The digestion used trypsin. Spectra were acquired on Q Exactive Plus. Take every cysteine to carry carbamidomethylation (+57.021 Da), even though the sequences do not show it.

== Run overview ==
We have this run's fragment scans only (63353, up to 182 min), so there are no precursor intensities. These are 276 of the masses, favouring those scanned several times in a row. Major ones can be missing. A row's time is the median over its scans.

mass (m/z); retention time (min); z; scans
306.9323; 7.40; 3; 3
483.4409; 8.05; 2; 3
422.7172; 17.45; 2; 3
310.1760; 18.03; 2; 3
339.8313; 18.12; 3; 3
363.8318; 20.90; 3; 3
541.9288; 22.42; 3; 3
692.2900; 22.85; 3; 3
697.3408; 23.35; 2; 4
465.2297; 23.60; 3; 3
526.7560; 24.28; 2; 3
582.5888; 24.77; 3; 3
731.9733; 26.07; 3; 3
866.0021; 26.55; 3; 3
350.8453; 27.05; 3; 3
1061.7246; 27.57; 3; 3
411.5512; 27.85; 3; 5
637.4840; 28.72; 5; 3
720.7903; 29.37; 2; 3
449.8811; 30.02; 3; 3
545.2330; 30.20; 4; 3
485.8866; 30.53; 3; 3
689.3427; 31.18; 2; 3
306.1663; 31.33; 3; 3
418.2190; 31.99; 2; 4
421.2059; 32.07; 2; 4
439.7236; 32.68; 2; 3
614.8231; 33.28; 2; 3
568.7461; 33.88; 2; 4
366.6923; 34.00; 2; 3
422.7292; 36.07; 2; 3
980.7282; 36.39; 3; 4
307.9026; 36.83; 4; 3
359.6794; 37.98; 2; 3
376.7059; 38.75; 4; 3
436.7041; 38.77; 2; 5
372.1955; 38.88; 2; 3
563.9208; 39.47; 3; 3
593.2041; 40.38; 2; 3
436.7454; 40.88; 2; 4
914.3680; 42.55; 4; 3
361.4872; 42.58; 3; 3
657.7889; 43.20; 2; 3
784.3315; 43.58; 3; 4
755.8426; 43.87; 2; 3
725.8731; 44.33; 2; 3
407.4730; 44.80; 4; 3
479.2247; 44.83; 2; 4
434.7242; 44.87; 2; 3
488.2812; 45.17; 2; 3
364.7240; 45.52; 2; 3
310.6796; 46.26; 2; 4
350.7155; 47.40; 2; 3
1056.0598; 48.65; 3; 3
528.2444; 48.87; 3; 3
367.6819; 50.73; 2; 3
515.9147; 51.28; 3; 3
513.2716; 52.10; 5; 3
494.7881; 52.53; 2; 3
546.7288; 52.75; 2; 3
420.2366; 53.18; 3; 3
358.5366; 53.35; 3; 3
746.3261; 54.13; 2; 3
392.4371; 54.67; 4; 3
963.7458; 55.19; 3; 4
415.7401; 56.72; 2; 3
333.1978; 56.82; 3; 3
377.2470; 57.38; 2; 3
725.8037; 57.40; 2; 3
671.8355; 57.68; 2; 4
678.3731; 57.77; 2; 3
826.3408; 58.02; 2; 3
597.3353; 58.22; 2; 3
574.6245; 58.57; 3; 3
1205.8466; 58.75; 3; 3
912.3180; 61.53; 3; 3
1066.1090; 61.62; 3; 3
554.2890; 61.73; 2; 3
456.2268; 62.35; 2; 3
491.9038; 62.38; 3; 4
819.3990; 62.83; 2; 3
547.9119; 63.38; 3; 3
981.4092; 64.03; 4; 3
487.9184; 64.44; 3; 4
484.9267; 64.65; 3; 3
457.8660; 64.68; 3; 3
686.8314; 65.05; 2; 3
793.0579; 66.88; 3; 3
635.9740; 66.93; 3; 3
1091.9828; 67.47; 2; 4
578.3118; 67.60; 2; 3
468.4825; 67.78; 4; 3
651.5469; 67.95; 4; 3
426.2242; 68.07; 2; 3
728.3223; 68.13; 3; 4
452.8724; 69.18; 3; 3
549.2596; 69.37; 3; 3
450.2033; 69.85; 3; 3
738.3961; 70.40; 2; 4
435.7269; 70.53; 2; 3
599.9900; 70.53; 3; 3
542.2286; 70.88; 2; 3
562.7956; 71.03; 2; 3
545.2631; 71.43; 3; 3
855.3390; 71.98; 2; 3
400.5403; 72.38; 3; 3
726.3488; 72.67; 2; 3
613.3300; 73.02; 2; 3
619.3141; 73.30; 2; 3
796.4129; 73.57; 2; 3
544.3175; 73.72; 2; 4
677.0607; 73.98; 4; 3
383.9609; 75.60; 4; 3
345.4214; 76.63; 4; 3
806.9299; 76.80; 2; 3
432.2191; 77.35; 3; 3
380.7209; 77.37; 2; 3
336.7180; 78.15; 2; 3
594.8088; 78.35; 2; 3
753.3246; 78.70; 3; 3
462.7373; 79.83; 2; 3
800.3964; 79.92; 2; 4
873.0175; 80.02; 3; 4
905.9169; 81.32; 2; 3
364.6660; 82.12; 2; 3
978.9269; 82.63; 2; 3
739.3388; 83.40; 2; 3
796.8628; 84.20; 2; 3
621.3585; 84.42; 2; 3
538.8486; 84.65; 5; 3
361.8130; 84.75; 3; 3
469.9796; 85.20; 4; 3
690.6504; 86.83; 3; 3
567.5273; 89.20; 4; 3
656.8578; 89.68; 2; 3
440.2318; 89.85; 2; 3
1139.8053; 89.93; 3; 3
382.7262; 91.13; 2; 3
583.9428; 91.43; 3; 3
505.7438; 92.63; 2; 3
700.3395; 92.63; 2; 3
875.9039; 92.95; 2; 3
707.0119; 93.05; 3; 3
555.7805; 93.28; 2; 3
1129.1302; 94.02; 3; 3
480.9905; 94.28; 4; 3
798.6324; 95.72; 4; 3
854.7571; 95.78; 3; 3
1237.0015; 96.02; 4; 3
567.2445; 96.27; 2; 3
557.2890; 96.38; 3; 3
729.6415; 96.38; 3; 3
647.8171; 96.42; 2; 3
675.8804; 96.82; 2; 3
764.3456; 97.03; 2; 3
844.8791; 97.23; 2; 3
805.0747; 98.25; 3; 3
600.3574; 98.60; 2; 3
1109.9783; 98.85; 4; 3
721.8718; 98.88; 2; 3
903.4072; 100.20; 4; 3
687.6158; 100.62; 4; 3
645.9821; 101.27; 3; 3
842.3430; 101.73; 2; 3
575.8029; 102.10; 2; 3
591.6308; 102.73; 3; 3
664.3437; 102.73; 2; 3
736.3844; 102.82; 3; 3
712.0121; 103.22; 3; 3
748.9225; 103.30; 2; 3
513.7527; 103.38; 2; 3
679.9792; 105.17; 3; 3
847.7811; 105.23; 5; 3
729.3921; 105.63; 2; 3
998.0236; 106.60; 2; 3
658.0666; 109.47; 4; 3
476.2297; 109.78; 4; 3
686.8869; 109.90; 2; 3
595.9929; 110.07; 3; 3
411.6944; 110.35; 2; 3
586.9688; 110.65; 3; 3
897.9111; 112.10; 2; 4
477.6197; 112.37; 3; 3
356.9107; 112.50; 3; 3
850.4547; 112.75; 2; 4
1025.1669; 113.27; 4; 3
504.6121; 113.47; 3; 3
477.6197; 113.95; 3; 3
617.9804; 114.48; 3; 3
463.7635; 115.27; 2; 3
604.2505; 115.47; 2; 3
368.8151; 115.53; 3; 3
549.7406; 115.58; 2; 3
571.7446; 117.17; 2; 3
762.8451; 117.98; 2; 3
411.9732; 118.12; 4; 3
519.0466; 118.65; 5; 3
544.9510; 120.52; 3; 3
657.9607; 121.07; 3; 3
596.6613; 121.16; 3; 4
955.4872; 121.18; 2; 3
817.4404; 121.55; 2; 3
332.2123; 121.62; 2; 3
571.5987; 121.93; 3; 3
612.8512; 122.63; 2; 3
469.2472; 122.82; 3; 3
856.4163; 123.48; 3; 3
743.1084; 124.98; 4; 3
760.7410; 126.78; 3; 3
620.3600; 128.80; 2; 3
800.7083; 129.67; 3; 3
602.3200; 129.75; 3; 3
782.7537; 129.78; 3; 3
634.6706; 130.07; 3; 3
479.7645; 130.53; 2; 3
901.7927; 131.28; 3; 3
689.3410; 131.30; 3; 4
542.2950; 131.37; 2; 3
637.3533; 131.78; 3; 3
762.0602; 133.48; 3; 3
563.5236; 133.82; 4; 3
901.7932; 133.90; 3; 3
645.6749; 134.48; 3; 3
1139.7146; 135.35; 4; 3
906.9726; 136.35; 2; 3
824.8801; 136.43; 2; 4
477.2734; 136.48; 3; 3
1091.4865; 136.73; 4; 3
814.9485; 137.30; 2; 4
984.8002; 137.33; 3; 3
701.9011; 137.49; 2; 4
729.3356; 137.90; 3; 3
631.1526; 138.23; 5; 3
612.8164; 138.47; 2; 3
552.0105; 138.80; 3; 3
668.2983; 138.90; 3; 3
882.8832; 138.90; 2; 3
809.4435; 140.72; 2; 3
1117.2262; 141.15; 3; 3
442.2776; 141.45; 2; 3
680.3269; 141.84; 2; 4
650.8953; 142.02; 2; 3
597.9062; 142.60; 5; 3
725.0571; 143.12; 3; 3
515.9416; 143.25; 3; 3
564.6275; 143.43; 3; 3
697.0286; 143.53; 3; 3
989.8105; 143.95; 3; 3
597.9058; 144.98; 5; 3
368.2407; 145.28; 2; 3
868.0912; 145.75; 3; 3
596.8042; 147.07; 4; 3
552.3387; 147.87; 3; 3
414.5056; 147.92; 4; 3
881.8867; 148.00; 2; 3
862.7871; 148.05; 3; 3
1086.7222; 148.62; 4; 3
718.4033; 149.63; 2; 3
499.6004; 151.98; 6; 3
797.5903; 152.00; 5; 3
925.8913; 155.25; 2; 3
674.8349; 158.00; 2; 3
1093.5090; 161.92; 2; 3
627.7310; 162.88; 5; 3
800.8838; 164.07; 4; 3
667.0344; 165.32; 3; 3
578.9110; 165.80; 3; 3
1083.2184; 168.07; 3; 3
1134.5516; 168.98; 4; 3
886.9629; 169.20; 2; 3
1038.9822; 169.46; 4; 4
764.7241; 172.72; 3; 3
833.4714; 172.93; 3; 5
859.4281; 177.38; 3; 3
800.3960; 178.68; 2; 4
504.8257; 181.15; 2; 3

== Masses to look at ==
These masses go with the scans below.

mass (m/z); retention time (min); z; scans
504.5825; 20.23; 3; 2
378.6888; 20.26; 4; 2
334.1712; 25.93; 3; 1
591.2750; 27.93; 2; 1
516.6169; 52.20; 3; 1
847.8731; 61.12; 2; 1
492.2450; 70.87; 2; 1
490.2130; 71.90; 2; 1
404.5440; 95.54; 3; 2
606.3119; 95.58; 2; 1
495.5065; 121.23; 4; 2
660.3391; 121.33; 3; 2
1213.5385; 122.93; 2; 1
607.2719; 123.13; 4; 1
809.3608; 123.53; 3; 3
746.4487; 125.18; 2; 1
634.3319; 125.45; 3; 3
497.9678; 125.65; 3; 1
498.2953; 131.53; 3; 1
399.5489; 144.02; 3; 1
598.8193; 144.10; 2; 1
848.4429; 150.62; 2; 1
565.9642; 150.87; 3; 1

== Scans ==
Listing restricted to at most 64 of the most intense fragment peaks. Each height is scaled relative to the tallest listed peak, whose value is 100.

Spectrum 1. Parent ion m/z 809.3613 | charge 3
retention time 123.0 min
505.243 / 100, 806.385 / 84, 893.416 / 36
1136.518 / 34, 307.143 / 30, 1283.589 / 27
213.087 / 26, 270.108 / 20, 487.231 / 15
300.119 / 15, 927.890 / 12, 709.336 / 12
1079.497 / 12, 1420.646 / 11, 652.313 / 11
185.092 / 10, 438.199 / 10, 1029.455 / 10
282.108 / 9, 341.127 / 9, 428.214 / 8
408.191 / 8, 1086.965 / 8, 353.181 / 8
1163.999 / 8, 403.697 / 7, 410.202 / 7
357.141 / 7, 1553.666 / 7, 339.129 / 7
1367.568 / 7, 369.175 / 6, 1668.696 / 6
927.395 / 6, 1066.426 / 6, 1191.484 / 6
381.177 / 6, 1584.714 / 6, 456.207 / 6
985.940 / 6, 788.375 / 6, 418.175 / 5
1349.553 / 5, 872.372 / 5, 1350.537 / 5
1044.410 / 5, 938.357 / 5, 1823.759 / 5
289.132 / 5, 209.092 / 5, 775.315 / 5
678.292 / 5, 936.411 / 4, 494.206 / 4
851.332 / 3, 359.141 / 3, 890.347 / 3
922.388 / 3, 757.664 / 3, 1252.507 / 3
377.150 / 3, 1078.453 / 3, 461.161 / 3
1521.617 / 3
Peptide call: VGPDSVQCYHFGWSPGFPTCK, confident
Ion assignments:
| m/z | ion |
|---|---|
| 505.243 | y4 |
| 806.385 | y7 |
| 893.416 | y8 |
| 1136.518 | y10 |
| 307.143 | y2 |
| 1283.589 | y11 |
| 213.087 | internal PD |
| 270.108 | internal GPD |
| 487.231 | y4-H2O |
| 300.119 | internal PDS |
| 927.890 | y15-NH3^2 |
| 709.336 | y6 |
| 1079.497 | y9 |
| 1420.646 | y12 |
| 652.313 | y5 |
| 185.092 | internal SP |
| 438.199 | b5-H2O |
| 1029.455 | y17^2 |
| 282.108 | internal PDS-H2O |
| 341.127 | internal PTC-H2O |
| 428.214 | a5 |
| 408.191 | y3 |
| 1086.965 | y18^2 |
| 1163.999 | y20^2 |
| 403.697 | y7^2 |
| 357.141 | internal GPDS |
| 369.175 | b4 |
| 927.395 | y15-H2O^2 |
| 456.207 | b5 |
| 985.940 | y16^2 |
| 788.375 | y7-H2O |
| 872.372 | y14^2 |
| 289.132 | y2-H2O |
| 936.411 | y15^2 |
| 359.141 | internal PTC |
| 1078.453 | y18-NH3^2 |
| 461.161 | internal CYH |

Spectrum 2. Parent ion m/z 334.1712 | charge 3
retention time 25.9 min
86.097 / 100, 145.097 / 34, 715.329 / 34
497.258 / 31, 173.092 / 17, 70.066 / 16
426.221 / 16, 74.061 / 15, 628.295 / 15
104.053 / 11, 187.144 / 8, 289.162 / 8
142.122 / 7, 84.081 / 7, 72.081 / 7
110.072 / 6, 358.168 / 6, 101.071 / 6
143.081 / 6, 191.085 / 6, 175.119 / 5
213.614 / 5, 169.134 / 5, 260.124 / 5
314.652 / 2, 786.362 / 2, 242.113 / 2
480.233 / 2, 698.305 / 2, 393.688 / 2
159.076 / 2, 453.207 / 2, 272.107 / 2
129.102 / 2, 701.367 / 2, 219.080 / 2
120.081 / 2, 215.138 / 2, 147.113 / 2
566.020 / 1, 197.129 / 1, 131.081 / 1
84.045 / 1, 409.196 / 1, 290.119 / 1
Peptide call: ITASMAHNR, confident
Ion assignments:
| m/z | ion |
|---|---|
| 86.097 | imm(L/I) |
| 145.097 | internal TA-CO |
| 715.329 | y6 |
| 497.258 | y4 |
| 173.092 | internal TA |
| 426.221 | y3 |
| 74.061 | imm(T) |
| 628.295 | y5 |
| 104.053 | imm(M) |
| 187.144 | a2 |
| 289.162 | y2 |
| 110.072 | imm(H) |
| 358.168 | y6^2 |
| 191.085 | internal SM-CO |
| 175.119 | y1 |
| 213.614 | y3^2 |
| 260.124 | internal TAS |
| 314.652 | y5^2 |
| 786.362 | y7 |
| 242.113 | internal TAS-H2O |
| 480.233 | y4-NH3 |
| 698.305 | y6-NH3 |
| 393.688 | y7^2 |
| 159.076 | internal AS |
| 219.080 | internal SM |
| 215.138 | b2 |
| 197.129 | b2-H2O |
| 131.081 | internal AS-CO |
| 409.196 | y3-NH3 |

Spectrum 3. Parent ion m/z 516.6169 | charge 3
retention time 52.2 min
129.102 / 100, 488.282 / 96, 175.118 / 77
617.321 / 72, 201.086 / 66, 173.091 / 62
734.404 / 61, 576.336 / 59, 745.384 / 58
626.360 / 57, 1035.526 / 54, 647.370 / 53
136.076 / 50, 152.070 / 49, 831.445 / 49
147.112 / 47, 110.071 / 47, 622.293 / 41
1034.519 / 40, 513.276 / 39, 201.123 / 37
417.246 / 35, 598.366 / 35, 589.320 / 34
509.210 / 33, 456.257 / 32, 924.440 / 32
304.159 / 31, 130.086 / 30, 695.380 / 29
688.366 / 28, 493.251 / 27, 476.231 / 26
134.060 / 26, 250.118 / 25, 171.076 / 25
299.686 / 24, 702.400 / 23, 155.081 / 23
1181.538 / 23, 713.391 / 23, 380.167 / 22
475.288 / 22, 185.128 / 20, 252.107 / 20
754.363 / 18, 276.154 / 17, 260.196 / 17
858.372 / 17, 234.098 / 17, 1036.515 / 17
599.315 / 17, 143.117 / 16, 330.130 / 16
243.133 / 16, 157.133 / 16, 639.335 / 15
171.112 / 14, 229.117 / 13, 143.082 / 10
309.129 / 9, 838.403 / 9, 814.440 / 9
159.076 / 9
Peptide call: IARDGLSTSATTNLK, confident
Ion assignments:
| m/z | ion |
|---|---|
| 129.102 | y1-H2O |
| 734.404 | y7 |
| 576.336 | y5 |
| 626.360 | b6 |
| 647.370 | y6 |
| 147.112 | y1 |
| 513.276 | b5 |
| 598.366 | a6 |
| 456.257 | b4 |
| 130.086 | y1-NH3 |
| 695.380 | b7-H2O |
| 713.391 | b7 |
| 475.288 | y4 |
| 185.128 | b2 |
| 260.196 | y2 |
| 157.133 | a2 |
| 814.440 | b8 |

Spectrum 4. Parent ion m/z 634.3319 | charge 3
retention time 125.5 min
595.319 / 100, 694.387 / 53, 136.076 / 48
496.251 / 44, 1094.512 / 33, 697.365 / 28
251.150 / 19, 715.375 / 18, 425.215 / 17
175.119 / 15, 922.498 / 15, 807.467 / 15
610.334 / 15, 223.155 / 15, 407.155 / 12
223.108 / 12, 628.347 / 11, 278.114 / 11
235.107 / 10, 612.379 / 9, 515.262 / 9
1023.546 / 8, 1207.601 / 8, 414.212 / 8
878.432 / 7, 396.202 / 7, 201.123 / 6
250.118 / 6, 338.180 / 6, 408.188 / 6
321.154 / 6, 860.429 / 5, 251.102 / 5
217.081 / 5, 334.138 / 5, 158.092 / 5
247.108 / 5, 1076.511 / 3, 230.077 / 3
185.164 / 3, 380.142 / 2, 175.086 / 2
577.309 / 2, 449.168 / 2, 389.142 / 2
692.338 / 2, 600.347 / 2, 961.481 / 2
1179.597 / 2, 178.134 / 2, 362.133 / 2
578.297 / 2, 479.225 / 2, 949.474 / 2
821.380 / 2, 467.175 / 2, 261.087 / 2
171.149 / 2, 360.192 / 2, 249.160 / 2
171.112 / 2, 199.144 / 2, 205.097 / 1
Peptide call: HIYTISYTDLVVASYR, confident
Ion assignments:
| m/z | ion |
|---|---|
| 595.319 | y5 |
| 694.387 | y6 |
| 136.076 | imm(Y) |
| 496.251 | y4 |
| 1094.512 | b9 |
| 697.365 | b6-H2O |
| 251.150 | b2 |
| 715.375 | b6 |
| 425.215 | y3 |
| 175.119 | y1 |
| 922.498 | y8 |
| 807.467 | y7 |
| 610.334 | b5-H2O |
| 223.155 | a2 |
| 223.108 | internal SY-CO |
| 628.347 | b5 |
| 515.262 | b4 |
| 1023.546 | y9 |
| 1207.601 | b10 |
| 414.212 | b3 |
| 878.432 | b7 |
| 396.202 | b3-H2O |
| 201.123 | internal IS |
| 338.180 | y2 |
| 408.188 | y3-NH3 |
| 321.154 | y2-NH3 |
| 860.429 | b7-H2O |
| 251.102 | internal SY |
| 217.081 | internal TD |
| 158.092 | y1-NH3 |
| 1076.511 | b9-H2O |
| 380.142 | internal YTD |
| 577.309 | y5-H2O |
| 600.347 | a5 |
| 961.481 | b8-H2O |
| 1179.597 | a10 |
| 362.133 | internal YTD-H2O |
| 578.297 | y5-NH3 |
| 479.225 | y4-NH3 |
| 467.175 | internal SYTD |
| 171.149 | internal VV-CO |
| 171.112 | internal VA |
| 199.144 | internal VV |

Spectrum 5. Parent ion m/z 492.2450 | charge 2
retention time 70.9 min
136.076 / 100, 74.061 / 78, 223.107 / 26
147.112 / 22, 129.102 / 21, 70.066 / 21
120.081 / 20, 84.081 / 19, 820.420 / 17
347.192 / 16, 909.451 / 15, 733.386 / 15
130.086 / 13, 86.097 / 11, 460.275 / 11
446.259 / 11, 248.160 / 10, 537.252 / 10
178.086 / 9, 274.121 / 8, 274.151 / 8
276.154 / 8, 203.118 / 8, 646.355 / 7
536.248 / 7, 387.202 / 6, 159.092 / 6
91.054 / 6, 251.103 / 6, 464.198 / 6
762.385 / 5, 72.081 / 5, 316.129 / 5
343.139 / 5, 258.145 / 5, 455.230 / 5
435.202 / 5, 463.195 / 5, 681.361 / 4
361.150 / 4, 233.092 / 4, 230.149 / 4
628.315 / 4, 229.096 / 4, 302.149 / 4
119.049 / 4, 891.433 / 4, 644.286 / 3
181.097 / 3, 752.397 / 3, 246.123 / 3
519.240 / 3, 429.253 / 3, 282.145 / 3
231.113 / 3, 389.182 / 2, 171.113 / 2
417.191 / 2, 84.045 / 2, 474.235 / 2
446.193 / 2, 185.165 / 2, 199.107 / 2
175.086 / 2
Peptide call: YSSWLAEK, confident
Ion assignments:
| m/z | ion |
|---|---|
| 136.076 | imm(Y) |
| 223.107 | a2 |
| 147.112 | y1 |
| 129.102 | y1-H2O |
| 84.081 | imm(K-NH3) |
| 820.420 | y7 |
| 347.192 | y3 |
| 733.386 | y6 |
| 130.086 | y1-NH3 |
| 86.097 | imm(L/I) |
| 460.275 | y4 |
| 274.121 | internal SW |
| 276.154 | y2 |
| 646.355 | y5 |
| 387.202 | internal SWL |
| 159.092 | imm(W) |
| 251.103 | b2 |
| 343.139 | internal SSW-H2O |
| 258.145 | y2-H2O |
| 361.150 | internal SSW |
| 233.092 | b2-H2O |
| 246.123 | internal SW-CO |
| 84.045 | imm(E-H2O) |
| 474.235 | internal SSWL |

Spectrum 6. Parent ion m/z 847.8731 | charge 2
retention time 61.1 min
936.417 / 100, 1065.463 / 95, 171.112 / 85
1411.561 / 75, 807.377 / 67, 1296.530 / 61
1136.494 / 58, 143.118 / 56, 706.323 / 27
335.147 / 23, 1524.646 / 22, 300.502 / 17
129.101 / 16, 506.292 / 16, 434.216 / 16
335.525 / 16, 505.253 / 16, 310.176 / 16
Peptide call: AVLDCAEETNSAVCR, confident
Ion assignments:
| m/z | ion |
|---|---|
| 936.417 | y8 |
| 1065.463 | y9 |
| 171.112 | b2 |
| 1411.561 | y12 |
| 807.377 | y7 |
| 1296.530 | y11 |
| 1136.494 | y10 |
| 143.118 | a2 |
| 706.323 | y6 |
| 335.147 | y2 |
| 1524.646 | y13 |
| 434.216 | y3 |
| 505.253 | y4 |

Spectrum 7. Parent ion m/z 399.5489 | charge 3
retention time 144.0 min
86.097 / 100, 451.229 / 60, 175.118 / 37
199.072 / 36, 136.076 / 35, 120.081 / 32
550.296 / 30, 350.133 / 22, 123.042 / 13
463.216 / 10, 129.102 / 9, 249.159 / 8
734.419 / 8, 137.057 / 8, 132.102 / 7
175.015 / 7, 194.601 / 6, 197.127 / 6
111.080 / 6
Peptide call: ADYLALVFER, confident
Ion assignments:
| m/z | ion |
|---|---|
| 86.097 | imm(L/I) |
| 451.229 | y3 |
| 175.118 | y1 |
| 136.076 | imm(Y) |
| 120.081 | imm(F) |
| 550.296 | y4 |
| 350.133 | b3 |
| 463.216 | b4 |
| 734.419 | y6 |

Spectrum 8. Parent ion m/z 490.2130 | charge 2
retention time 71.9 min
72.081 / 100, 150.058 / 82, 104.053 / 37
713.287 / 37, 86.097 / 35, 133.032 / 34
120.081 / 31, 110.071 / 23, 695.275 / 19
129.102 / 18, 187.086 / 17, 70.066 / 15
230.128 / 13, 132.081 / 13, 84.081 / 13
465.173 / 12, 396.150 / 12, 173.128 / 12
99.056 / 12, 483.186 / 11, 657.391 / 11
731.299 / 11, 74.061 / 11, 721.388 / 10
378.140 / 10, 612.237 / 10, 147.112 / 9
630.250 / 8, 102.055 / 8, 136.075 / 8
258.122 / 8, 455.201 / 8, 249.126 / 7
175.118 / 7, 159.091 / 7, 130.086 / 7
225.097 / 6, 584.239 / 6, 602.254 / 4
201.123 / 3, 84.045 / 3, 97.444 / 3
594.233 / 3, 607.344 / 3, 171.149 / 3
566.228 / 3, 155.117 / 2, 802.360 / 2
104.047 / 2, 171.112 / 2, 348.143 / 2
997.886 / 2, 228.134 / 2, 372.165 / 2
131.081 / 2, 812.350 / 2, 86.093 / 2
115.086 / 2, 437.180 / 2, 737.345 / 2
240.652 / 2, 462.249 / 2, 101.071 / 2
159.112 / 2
Peptide call: EEHSFTVM, confident
Ion assignments:
| m/z | ion |
|---|---|
| 72.081 | imm(V) |
| 150.058 | y1 |
| 104.053 | imm(M) |
| 713.287 | b6-H2O |
| 120.081 | imm(F) |
| 110.071 | imm(H) |
| 465.173 | b4-H2O |
| 396.150 | b3 |
| 173.128 | internal TV-CO |
| 483.186 | b4 |
| 731.299 | b6 |
| 74.061 | imm(T) |
| 378.140 | b3-H2O |
| 612.237 | b5-H2O |
| 630.250 | b5 |
| 102.055 | a1 |
| 249.126 | y2 |
| 225.097 | internal HS |
| 602.254 | a5 |
| 201.123 | internal TV |
| 84.045 | imm(E-H2O) |
| 372.165 | internal HSF |
| 812.350 | b7-H2O |

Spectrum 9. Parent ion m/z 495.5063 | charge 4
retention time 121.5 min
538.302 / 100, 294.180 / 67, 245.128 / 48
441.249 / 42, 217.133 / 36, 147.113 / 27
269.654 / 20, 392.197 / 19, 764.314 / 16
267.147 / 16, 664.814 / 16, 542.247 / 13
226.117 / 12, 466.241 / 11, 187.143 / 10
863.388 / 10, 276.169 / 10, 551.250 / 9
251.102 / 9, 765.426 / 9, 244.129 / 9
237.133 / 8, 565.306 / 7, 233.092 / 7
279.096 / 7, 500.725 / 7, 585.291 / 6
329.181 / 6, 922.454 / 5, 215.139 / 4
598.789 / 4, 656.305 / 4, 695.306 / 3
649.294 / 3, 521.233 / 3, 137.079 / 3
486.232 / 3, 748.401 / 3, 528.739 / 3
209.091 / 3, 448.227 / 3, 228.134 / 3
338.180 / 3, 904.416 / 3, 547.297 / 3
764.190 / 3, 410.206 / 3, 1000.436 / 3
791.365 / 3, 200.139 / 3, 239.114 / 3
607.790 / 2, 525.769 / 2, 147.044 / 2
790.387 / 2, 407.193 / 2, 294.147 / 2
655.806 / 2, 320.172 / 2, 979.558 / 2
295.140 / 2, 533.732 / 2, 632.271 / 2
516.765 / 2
Peptide call: YDKNQDVHTINLPFFK, confident
Ion assignments:
| m/z | ion |
|---|---|
| 538.302 | y4 |
| 294.180 | y2 |
| 245.128 | internal PF |
| 441.249 | y3 |
| 217.133 | internal PF-CO |
| 147.113 | y1 |
| 269.654 | y4^2 |
| 392.197 | internal PFF |
| 764.314 | b6 |
| 664.814 | b11^2 |
| 542.247 | b9-H2O^2 |
| 466.241 | internal HTIN |
| 187.143 | internal TI-CO |
| 863.388 | b7 |
| 276.169 | y2-H2O |
| 551.250 | b9^2 |
| 251.102 | a2 |
| 765.426 | y6 |
| 244.129 | internal DK |
| 237.133 | internal VH |
| 279.096 | b2 |
| 500.725 | b8^2 |
| 329.181 | internal TIN |
| 215.139 | internal TI |
| 598.789 | b10-H2O^2 |
| 656.305 | b11-NH3^2 |
| 649.294 | b5 |
| 521.233 | b4 |
| 486.232 | internal DKNQ |
| 748.401 | y6-NH3 |
| 228.134 | internal IN |
| 338.180 | internal VHT |
| 1000.436 | b8 |
| 200.139 | internal IN-CO |
| 239.114 | internal HT |
| 607.790 | b10^2 |
| 407.193 | b3 |
| 655.806 | b11-H2O^2 |
| 320.172 | internal VHT-H2O |
| 979.558 | y8 |
| 632.271 | b5-NH3 |

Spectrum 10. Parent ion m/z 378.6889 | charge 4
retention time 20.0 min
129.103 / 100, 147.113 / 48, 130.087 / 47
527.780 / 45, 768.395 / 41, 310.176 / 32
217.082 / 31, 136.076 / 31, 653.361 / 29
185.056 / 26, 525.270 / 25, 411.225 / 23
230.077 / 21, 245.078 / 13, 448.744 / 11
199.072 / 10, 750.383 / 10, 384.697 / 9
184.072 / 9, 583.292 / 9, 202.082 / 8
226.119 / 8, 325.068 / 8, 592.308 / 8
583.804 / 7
Peptide call: VNDESAKDKNTYK, confident
Ion assignments:
| m/z | ion |
|---|---|
| 129.103 | y1-H2O |
| 147.113 | y1 |
| 130.087 | y1-NH3 |
| 527.780 | y9^2 |
| 768.395 | y6 |
| 310.176 | y2 |
| 217.082 | internal ES |
| 136.076 | imm(Y) |
| 653.361 | y5 |
| 525.270 | y4 |
| 411.225 | y3 |
| 230.077 | internal ND |
| 245.078 | internal DE |
| 448.744 | y7^2 |
| 199.072 | internal ES-H2O |
| 750.383 | y6-H2O |
| 384.697 | y6^2 |
| 583.292 | y10-H2O^2 |
| 202.082 | internal ND-CO |
| 592.308 | y10^2 |

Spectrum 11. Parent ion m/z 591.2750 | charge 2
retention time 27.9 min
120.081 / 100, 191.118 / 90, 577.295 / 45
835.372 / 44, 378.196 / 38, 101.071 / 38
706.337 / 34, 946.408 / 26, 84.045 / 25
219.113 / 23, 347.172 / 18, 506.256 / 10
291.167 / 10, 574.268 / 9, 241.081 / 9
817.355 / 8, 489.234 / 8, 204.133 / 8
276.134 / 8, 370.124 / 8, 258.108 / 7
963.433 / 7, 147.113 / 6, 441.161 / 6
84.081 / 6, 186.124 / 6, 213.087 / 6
Peptide call: AFQEEAQSSGK, confident
Ion assignments:
| m/z | ion |
|---|---|
| 120.081 | imm(F) |
| 191.118 | a2 |
| 577.295 | y6 |
| 835.372 | y8 |
| 378.196 | y4 |
| 101.071 | imm(Q) |
| 706.337 | y7 |
| 946.408 | y9-NH3 |
| 84.045 | imm(E-H2O) |
| 219.113 | b2 |
| 347.172 | b3 |
| 506.256 | y5 |
| 291.167 | y3 |
| 817.355 | y8-H2O |
| 489.234 | y5-NH3 |
| 204.133 | y2 |
| 276.134 | internal FQ |
| 258.108 | internal QE |
| 963.433 | y9 |
| 147.113 | y1 |
| 84.081 | imm(K-NH3) |
| 186.124 | y2-H2O |

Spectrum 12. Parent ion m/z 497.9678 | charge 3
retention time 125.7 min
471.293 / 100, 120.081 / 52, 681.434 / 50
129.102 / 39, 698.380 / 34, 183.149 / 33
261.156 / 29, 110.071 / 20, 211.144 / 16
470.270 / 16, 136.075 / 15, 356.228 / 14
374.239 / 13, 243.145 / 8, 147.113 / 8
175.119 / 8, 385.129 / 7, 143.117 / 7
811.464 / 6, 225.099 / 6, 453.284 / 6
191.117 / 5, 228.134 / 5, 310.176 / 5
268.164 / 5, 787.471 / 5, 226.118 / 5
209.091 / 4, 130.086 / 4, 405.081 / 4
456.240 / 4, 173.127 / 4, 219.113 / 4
Peptide call: NKINIDIPLPLGGK, confident
Ion assignments:
| m/z | ion |
|---|---|
| 471.293 | y5 |
| 681.434 | y7 |
| 129.102 | y1-H2O |
| 698.380 | b6 |
| 183.149 | internal IP-CO |
| 261.156 | y3 |
| 211.144 | internal IP |
| 470.270 | b4 |
| 356.228 | b3 |
| 374.239 | y4 |
| 243.145 | b2 |
| 147.113 | y1 |
| 811.464 | b7 |
| 228.134 | internal IN |
| 268.164 | internal PLG |
| 226.118 | b2-NH3 |
| 130.086 | y1-NH3 |

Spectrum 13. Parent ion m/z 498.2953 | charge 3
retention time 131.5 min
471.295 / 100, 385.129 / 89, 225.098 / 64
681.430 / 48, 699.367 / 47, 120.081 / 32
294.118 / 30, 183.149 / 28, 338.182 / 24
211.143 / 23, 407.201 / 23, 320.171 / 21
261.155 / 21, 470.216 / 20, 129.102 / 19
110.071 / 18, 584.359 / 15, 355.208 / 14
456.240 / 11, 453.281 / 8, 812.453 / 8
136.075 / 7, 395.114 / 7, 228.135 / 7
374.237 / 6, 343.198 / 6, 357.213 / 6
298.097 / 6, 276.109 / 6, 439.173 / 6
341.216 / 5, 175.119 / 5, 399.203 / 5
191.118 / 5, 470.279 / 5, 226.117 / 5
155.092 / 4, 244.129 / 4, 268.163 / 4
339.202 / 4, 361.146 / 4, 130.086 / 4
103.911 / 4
Against scan 12, the neutral mass is about 0.98 Da heavier. Recurring here: scan 12's y3, y4, y5 and y7. Shifted by that mass: that scan's b2 to 244.129, b3 to 357.213, b6 to 699.367, b7 to 812.453.
Peptide call: N[+0.9840]KINIDIPLPLGGK, probable
Ion assignments:
| m/z | ion |
|---|---|
| 471.295 | y5 |
| 681.430 | y7 |
| 699.367 | b6 |
| 261.155 | y3 |
| 129.102 | y1-H2O |
| 812.453 | b7 |
| 228.135 | internal LGG |
| 374.237 | y4 |
| 357.213 | b3 |
| 341.216 | y7^2 |
| 226.117 | b2-H2O |
| 244.129 | b2 |
| 268.163 | internal PLG |
| 339.202 | b3-H2O |
| 130.086 | y1-NH3 |

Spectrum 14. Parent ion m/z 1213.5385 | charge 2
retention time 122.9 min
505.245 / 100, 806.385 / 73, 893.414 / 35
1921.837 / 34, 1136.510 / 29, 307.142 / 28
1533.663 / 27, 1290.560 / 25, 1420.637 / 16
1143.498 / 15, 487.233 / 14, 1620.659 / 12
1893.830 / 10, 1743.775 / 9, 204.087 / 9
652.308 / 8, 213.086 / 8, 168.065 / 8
The same neutral mass as scan 1, in a different charge state and at about the same time. Shared peaks include that scan's y2, y4, y5, y7, y8, y10 and y12.
Peptide call: VGPDSVQCYHFGWSPGFPTCK, probable
Ion assignments:
| m/z | ion |
|---|---|
| 505.245 | y4 |
| 806.385 | y7 |
| 893.414 | y8 |
| 1921.837 | b17 |
| 1136.510 | y10 |
| 307.142 | y2 |
| 1533.663 | b13 |
| 1290.560 | b11 |
| 1420.637 | y12 |
| 1143.498 | b10 |
| 487.233 | y4-H2O |
| 1620.659 | b14 |
| 1893.830 | a17 |
| 1743.775 | y14 |
| 652.308 | y5 |
| 213.086 | internal PD |

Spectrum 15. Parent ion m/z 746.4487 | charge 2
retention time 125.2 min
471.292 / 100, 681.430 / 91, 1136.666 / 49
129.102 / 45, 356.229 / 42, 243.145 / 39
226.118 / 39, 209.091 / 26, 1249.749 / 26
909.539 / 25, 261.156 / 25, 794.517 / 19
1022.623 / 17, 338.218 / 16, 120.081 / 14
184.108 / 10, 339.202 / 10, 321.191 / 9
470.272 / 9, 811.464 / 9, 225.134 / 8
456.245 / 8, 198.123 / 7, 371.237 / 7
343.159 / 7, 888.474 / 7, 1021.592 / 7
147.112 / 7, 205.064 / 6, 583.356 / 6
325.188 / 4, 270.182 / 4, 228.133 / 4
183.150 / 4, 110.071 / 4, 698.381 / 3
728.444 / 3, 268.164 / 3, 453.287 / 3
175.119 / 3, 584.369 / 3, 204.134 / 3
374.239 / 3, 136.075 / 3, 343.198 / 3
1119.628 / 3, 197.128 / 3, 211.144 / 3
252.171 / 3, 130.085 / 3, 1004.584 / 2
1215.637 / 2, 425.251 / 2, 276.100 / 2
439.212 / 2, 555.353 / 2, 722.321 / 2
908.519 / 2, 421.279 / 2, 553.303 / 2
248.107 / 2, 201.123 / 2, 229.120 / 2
Same neutral mass as scan 12, in a different charge state and at about the same time. Shared peaks include scan 12's b4, b6, b7, y1, y3, y4, y5 and y7.
Peptide call: NKINIDIPLPLGGK, confident
Ion assignments:
| m/z | ion |
|---|---|
| 471.292 | y5 |
| 681.430 | y7 |
| 1136.666 | y11 |
| 129.102 | y1-H2O |
| 356.229 | b3 |
| 243.145 | b2 |
| 226.118 | b2-NH3 |
| 1249.749 | y12 |
| 909.539 | y9 |
| 261.156 | y3 |
| 794.517 | y8 |
| 1022.623 | y10 |
| 338.218 | b3-H2O |
| 339.202 | b3-NH3 |
| 470.272 | b4 |
| 811.464 | b7 |
| 225.134 | b2-H2O |
| 456.245 | internal INID |
| 343.159 | internal NID |
| 147.112 | y1 |
| 583.356 | b5 |
| 325.188 | internal PLGG |
| 228.133 | internal IN |
| 183.150 | internal IP-CO |
| 698.381 | b6 |
| 268.164 | internal PLG |
| 204.134 | y2 |
| 374.239 | y4 |
| 211.144 | internal IP |
| 130.085 | y1-NH3 |
| 1004.584 | b9-NH3 |
| 908.519 | b8 |
| 421.279 | internal IPLP |
| 201.123 | internal ID-CO |
| 229.120 | internal ID |

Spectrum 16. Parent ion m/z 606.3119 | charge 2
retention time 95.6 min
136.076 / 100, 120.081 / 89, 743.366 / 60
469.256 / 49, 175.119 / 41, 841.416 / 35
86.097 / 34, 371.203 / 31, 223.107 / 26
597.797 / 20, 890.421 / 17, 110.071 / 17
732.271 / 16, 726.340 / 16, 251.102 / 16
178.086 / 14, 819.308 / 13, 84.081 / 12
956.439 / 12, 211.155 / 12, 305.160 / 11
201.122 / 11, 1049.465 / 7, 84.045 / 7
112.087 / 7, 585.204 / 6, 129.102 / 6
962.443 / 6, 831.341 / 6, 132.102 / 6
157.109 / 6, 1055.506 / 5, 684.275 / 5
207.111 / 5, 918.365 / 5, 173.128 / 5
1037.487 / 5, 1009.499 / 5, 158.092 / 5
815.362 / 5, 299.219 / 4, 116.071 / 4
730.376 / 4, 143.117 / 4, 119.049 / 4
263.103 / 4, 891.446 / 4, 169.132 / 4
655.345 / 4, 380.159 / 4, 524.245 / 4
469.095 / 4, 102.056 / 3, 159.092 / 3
Peptide call: RVDGSIDFFR, confident
Ion assignments:
| m/z | ion |
|---|---|
| 120.081 | imm(F) |
| 743.366 | b7 |
| 469.256 | y3 |
| 175.119 | y1 |
| 841.416 | y7 |
| 86.097 | imm(L/I) |
| 371.203 | b3 |
| 597.797 | prec-NH3^2 |
| 890.421 | b8 |
| 726.340 | b7-NH3 |
| 956.439 | y8 |
| 305.160 | y2-NH3 |
| 201.122 | internal SI |
| 112.087 | imm(R-NH3) |
| 157.109 | y1-H2O |
| 1055.506 | y9 |
| 173.128 | internal SI-CO |
| 1037.487 | b9 |
| 1009.499 | a9 |
| 158.092 | y1-NH3 |
| 263.103 | internal DF |

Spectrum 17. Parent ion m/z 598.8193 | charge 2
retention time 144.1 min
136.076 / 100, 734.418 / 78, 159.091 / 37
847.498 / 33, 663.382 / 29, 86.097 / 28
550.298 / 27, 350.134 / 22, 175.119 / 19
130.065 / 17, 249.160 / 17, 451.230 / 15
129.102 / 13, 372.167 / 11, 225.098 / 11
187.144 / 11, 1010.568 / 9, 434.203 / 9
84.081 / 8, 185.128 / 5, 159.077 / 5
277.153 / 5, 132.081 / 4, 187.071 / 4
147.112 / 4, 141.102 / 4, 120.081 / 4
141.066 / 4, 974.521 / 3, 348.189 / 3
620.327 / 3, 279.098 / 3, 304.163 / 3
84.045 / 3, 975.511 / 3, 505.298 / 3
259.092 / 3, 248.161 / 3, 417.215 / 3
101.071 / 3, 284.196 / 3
Same neutral mass as scan 7, at another charge and at about the same time. Recurring here: scan 7's b3, y1, y3, y4 and y6.
Peptide call: ADYLALVFER, confident
Ion assignments:
| m/z | ion |
|---|---|
| 136.076 | imm(Y) |
| 734.418 | y6 |
| 847.498 | y7 |
| 663.382 | y5 |
| 86.097 | imm(L/I) |
| 550.298 | y4 |
| 350.134 | b3 |
| 175.119 | y1 |
| 249.160 | internal YL-CO |
| 451.230 | y3 |
| 1010.568 | y8 |
| 434.203 | y3-NH3 |
| 185.128 | internal LA |
| 159.077 | a2 |
| 277.153 | internal YL |
| 187.071 | b2 |
| 120.081 | imm(F) |
| 348.189 | internal YLA |
| 279.098 | internal DY |
| 304.163 | y2 |
| 84.045 | imm(E-H2O) |
| 284.196 | internal ALV |

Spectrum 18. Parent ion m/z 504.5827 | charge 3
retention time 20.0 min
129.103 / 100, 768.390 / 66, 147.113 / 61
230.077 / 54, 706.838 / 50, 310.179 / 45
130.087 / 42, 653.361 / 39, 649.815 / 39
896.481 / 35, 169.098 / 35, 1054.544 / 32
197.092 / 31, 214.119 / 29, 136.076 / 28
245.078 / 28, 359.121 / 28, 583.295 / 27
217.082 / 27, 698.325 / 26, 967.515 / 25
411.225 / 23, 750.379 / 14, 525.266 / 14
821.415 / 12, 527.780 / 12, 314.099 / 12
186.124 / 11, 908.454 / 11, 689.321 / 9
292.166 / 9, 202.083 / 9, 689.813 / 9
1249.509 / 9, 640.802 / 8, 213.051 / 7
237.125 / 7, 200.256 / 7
The same neutral mass as scan 10, at another charge and at about the same time. Shared peaks include scan 10's y1, y2, y3, y4, y5, y6 and y9^2.
Peptide call: VNDESAKDKNTYK, confident
Ion assignments:
| m/z | ion |
|---|---|
| 129.103 | y1-H2O |
| 768.390 | y6 |
| 147.113 | y1 |
| 230.077 | internal ND |
| 706.838 | y12^2 |
| 310.179 | y2 |
| 130.087 | y1-NH3 |
| 653.361 | y5 |
| 649.815 | y11^2 |
| 896.481 | y7 |
| 1054.544 | y9 |
| 197.092 | b2-NH3 |
| 214.119 | b2 |
| 136.076 | imm(Y) |
| 245.078 | internal DE |
| 359.121 | internal NDE |
| 583.295 | y10-H2O^2 |
| 217.082 | internal ES |
| 698.325 | y12-NH3^2 |
| 967.515 | y8 |
| 411.225 | y3 |
| 750.379 | y6-H2O |
| 525.266 | y4 |
| 527.780 | y9^2 |
| 186.124 | a2 |
| 292.166 | y2-H2O |
| 202.083 | internal ND-CO |
| 640.802 | y11-H2O^2 |

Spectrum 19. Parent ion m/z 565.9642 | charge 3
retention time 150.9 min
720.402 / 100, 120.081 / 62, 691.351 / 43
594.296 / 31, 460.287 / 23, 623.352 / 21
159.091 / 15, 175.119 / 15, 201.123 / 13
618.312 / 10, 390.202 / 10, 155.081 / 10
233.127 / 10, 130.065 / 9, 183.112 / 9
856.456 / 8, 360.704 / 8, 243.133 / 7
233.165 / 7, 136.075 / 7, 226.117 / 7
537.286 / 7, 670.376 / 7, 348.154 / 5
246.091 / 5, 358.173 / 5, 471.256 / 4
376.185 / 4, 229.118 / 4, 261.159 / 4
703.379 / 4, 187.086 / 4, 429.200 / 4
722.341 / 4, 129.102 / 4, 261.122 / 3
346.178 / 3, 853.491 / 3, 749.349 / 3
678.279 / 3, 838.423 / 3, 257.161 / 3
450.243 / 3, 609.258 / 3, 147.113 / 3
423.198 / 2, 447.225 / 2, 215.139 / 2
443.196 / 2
Peptide call: EVFLEMNIPYSVVR, confident
Ion assignments:
| m/z | ion |
|---|---|
| 720.402 | y6 |
| 120.081 | imm(F) |
| 460.287 | y4 |
| 623.352 | y5 |
| 175.119 | y1 |
| 201.123 | a2 |
| 618.312 | b5 |
| 390.202 | internal FLE |
| 233.127 | internal PY-CO |
| 360.704 | y6^2 |
| 243.133 | internal LE |
| 233.165 | internal FL-CO |
| 136.075 | imm(Y) |
| 348.154 | internal PYS |
| 246.091 | internal MN |
| 358.173 | b3-H2O |
| 471.256 | b4-H2O |
| 376.185 | b3 |
| 229.118 | b2 |
| 261.159 | internal FL |
| 703.379 | y6-NH3 |
| 261.122 | internal PY |
| 749.349 | b6 |
| 257.161 | y2-NH3 |
| 447.225 | internal PYSV |
| 215.139 | internal LE-CO |

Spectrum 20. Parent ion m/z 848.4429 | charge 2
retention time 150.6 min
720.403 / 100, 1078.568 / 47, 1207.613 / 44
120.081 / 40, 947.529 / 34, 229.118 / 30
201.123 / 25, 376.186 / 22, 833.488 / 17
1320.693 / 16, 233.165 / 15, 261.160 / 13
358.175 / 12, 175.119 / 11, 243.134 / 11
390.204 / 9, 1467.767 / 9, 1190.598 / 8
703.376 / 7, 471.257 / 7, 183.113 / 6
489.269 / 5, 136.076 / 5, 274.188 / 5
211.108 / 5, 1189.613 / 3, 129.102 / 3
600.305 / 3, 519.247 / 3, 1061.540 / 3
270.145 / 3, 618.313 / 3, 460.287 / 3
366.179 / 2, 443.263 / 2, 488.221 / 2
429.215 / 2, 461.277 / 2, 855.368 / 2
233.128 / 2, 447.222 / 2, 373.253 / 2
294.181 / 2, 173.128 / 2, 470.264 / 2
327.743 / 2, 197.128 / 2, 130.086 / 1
Same neutral mass as scan 19, at another charge and at about the same time. Shared peaks include that scan's b2, b3, b5, y1, y4 and y6.
Peptide call: EVFLEMNIPYSVVR, confident
Ion assignments:
| m/z | ion |
|---|---|
| 720.403 | y6 |
| 1078.568 | y9 |
| 1207.613 | y10 |
| 120.081 | imm(F) |
| 947.529 | y8 |
| 229.118 | b2 |
| 201.123 | a2 |
| 376.186 | b3 |
| 833.488 | y7 |
| 1320.693 | y11 |
| 233.165 | internal FL-CO |
| 261.160 | internal FL |
| 358.175 | b3-H2O |
| 175.119 | y1 |
| 243.134 | internal LE |
| 390.204 | internal FLE |
| 1467.767 | y12 |
| 703.376 | y6-NH3 |
| 471.257 | b4-H2O |
| 489.269 | b4 |
| 136.076 | imm(Y) |
| 274.188 | y2 |
| 211.108 | b2-H2O |
| 1189.613 | y10-H2O |
| 600.305 | b5-H2O |
| 1061.540 | y9-NH3 |
| 618.313 | b5 |
| 460.287 | y4 |
| 443.263 | y4-NH3 |
| 488.221 | internal LEMN |
| 461.277 | a4 |
| 447.222 | internal PYSV |
| 373.253 | y3 |

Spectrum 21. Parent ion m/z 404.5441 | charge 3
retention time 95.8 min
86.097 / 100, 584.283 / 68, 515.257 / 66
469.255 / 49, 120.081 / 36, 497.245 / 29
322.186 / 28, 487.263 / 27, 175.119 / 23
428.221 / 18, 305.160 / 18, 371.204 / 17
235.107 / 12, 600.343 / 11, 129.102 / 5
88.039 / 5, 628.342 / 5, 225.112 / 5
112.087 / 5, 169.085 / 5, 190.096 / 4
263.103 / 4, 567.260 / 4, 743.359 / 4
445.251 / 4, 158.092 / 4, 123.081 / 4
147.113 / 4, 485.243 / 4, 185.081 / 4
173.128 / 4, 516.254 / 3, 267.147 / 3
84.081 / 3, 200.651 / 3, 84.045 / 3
The same neutral mass as scan 16, in a different charge state and at about the same time. Shared peaks include scan 16's b3, b7, y1 and y3.
Peptide call: RVDGSIDFFR, confident
Ion assignments:
| m/z | ion |
|---|---|
| 86.097 | imm(L/I) |
| 584.283 | y4 |
| 515.257 | b5 |
| 469.255 | y3 |
| 120.081 | b2-NH3^2 |
| 497.245 | b5-H2O |
| 322.186 | y2 |
| 487.263 | a5 |
| 175.119 | y1 |
| 428.221 | b4 |
| 305.160 | y2-NH3 |
| 371.204 | b3 |
| 235.107 | internal DF-CO |
| 600.343 | a6 |
| 88.039 | imm(D) |
| 628.342 | b6 |
| 112.087 | imm(R-NH3) |
| 263.103 | internal DF |
| 567.260 | y4-NH3 |
| 743.359 | b7 |
| 158.092 | y1-NH3 |

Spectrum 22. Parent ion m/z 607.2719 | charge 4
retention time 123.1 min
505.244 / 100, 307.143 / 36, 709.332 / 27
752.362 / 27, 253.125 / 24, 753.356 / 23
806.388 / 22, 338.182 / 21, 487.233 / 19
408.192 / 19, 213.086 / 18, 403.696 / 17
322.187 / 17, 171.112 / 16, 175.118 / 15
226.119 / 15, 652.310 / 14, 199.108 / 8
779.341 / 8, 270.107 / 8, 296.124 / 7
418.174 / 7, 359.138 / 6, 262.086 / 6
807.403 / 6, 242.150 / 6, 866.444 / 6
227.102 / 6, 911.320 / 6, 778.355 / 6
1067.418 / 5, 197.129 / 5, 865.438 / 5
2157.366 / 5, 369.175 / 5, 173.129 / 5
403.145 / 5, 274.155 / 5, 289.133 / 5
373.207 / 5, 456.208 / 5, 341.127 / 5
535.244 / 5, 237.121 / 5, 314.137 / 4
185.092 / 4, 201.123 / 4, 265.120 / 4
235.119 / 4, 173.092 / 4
Same neutral mass as scan 1, in a different charge state and at about the same time. The peaks in common include that scan's b5, y2, y3, y4, y5, y6, y7 and y7^2.
Peptide call: VGPDSVQCYHFGWSPGFPTCK, probable
Ion assignments:
| m/z | ion |
|---|---|
| 505.244 | y4 |
| 307.143 | y2 |
| 709.332 | y6 |
| 253.125 | y4^2 |
| 806.388 | y7 |
| 487.233 | y4-H2O |
| 408.192 | y3 |
| 213.086 | internal PD |
| 403.696 | y7^2 |
| 171.112 | internal PT-CO |
| 652.310 | y5 |
| 199.108 | internal PT |
| 270.107 | internal GPD |
| 359.138 | internal PTC |
| 262.086 | internal TC |
| 369.175 | b4 |
| 289.133 | y2-H2O |
| 456.208 | b5 |
| 341.127 | internal PTC-H2O |
| 185.092 | internal SP |

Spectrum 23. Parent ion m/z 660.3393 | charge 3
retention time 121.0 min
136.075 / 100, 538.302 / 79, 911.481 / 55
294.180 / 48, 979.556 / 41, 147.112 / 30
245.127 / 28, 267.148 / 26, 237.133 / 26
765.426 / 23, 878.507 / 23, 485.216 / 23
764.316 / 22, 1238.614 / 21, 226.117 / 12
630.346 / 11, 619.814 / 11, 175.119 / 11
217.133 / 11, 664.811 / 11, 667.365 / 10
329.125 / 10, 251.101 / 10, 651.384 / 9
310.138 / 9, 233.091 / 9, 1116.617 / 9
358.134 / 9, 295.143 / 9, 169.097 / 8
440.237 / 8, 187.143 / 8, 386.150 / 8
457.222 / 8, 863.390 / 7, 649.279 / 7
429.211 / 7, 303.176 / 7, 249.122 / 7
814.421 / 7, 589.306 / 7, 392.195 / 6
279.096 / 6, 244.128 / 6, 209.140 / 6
The same neutral mass as scan 9, in a different charge state and at about the same time. Shared peaks include scan 9's b6, b7, b11^2, y1, y2, y4, y6 and y8.
Peptide call: YDKNQDVHTINLPFFK, confident
Ion assignments:
| m/z | ion |
|---|---|
| 136.075 | imm(Y) |
| 538.302 | y4 |
| 294.180 | y2 |
| 979.556 | y8 |
| 147.112 | y1 |
| 245.127 | internal PF |
| 267.148 | internal FF-CO |
| 237.133 | internal VH |
| 765.426 | y6 |
| 878.507 | y7 |
| 764.316 | b6 |
| 217.133 | internal PF-CO |
| 664.811 | b11^2 |
| 251.101 | a2 |
| 651.384 | y5 |
| 1116.617 | y9 |
| 358.134 | internal NQD |
| 295.143 | internal FF |
| 863.390 | b7 |
| 392.195 | internal PFF |
| 279.096 | b2 |
| 244.128 | internal DK |
| 209.140 | internal VH-CO |

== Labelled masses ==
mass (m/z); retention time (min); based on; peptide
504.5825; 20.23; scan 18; VNDESAKDKNTYK
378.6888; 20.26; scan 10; VNDESAKDKNTYK
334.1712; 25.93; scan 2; ITASMAHNR
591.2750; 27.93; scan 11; AFQEEAQSSGK
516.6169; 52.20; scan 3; IARDGLSTSATTNLK
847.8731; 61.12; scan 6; AVLDCAEETNSAVCR
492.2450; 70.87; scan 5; YSSWLAEK
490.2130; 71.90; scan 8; EEHSFTVM
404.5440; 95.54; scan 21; RVDGSIDFFR
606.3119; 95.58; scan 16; RVDGSIDFFR
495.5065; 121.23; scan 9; YDKNQDVHTINLPFFK
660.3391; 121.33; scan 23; YDKNQDVHTINLPFFK
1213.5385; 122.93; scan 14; VGPDSVQCYHFGWSPGFPTCK
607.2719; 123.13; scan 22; VGPDSVQCYHFGWSPGFPTCK
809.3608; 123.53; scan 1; VGPDSVQCYHFGWSPGFPTCK
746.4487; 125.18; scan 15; NKINIDIPLPLGGK
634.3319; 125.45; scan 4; HIYTISYTDLVVASYR
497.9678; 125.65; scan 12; NKINIDIPLPLGGK
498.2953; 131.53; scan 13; N[+0.9840]KINIDIPLPLGGK
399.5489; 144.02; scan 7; ADYLALVFER
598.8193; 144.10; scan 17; ADYLALVFER
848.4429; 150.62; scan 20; EVFLEMNIPYSVVR
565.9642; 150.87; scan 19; EVFLEMNIPYSVVR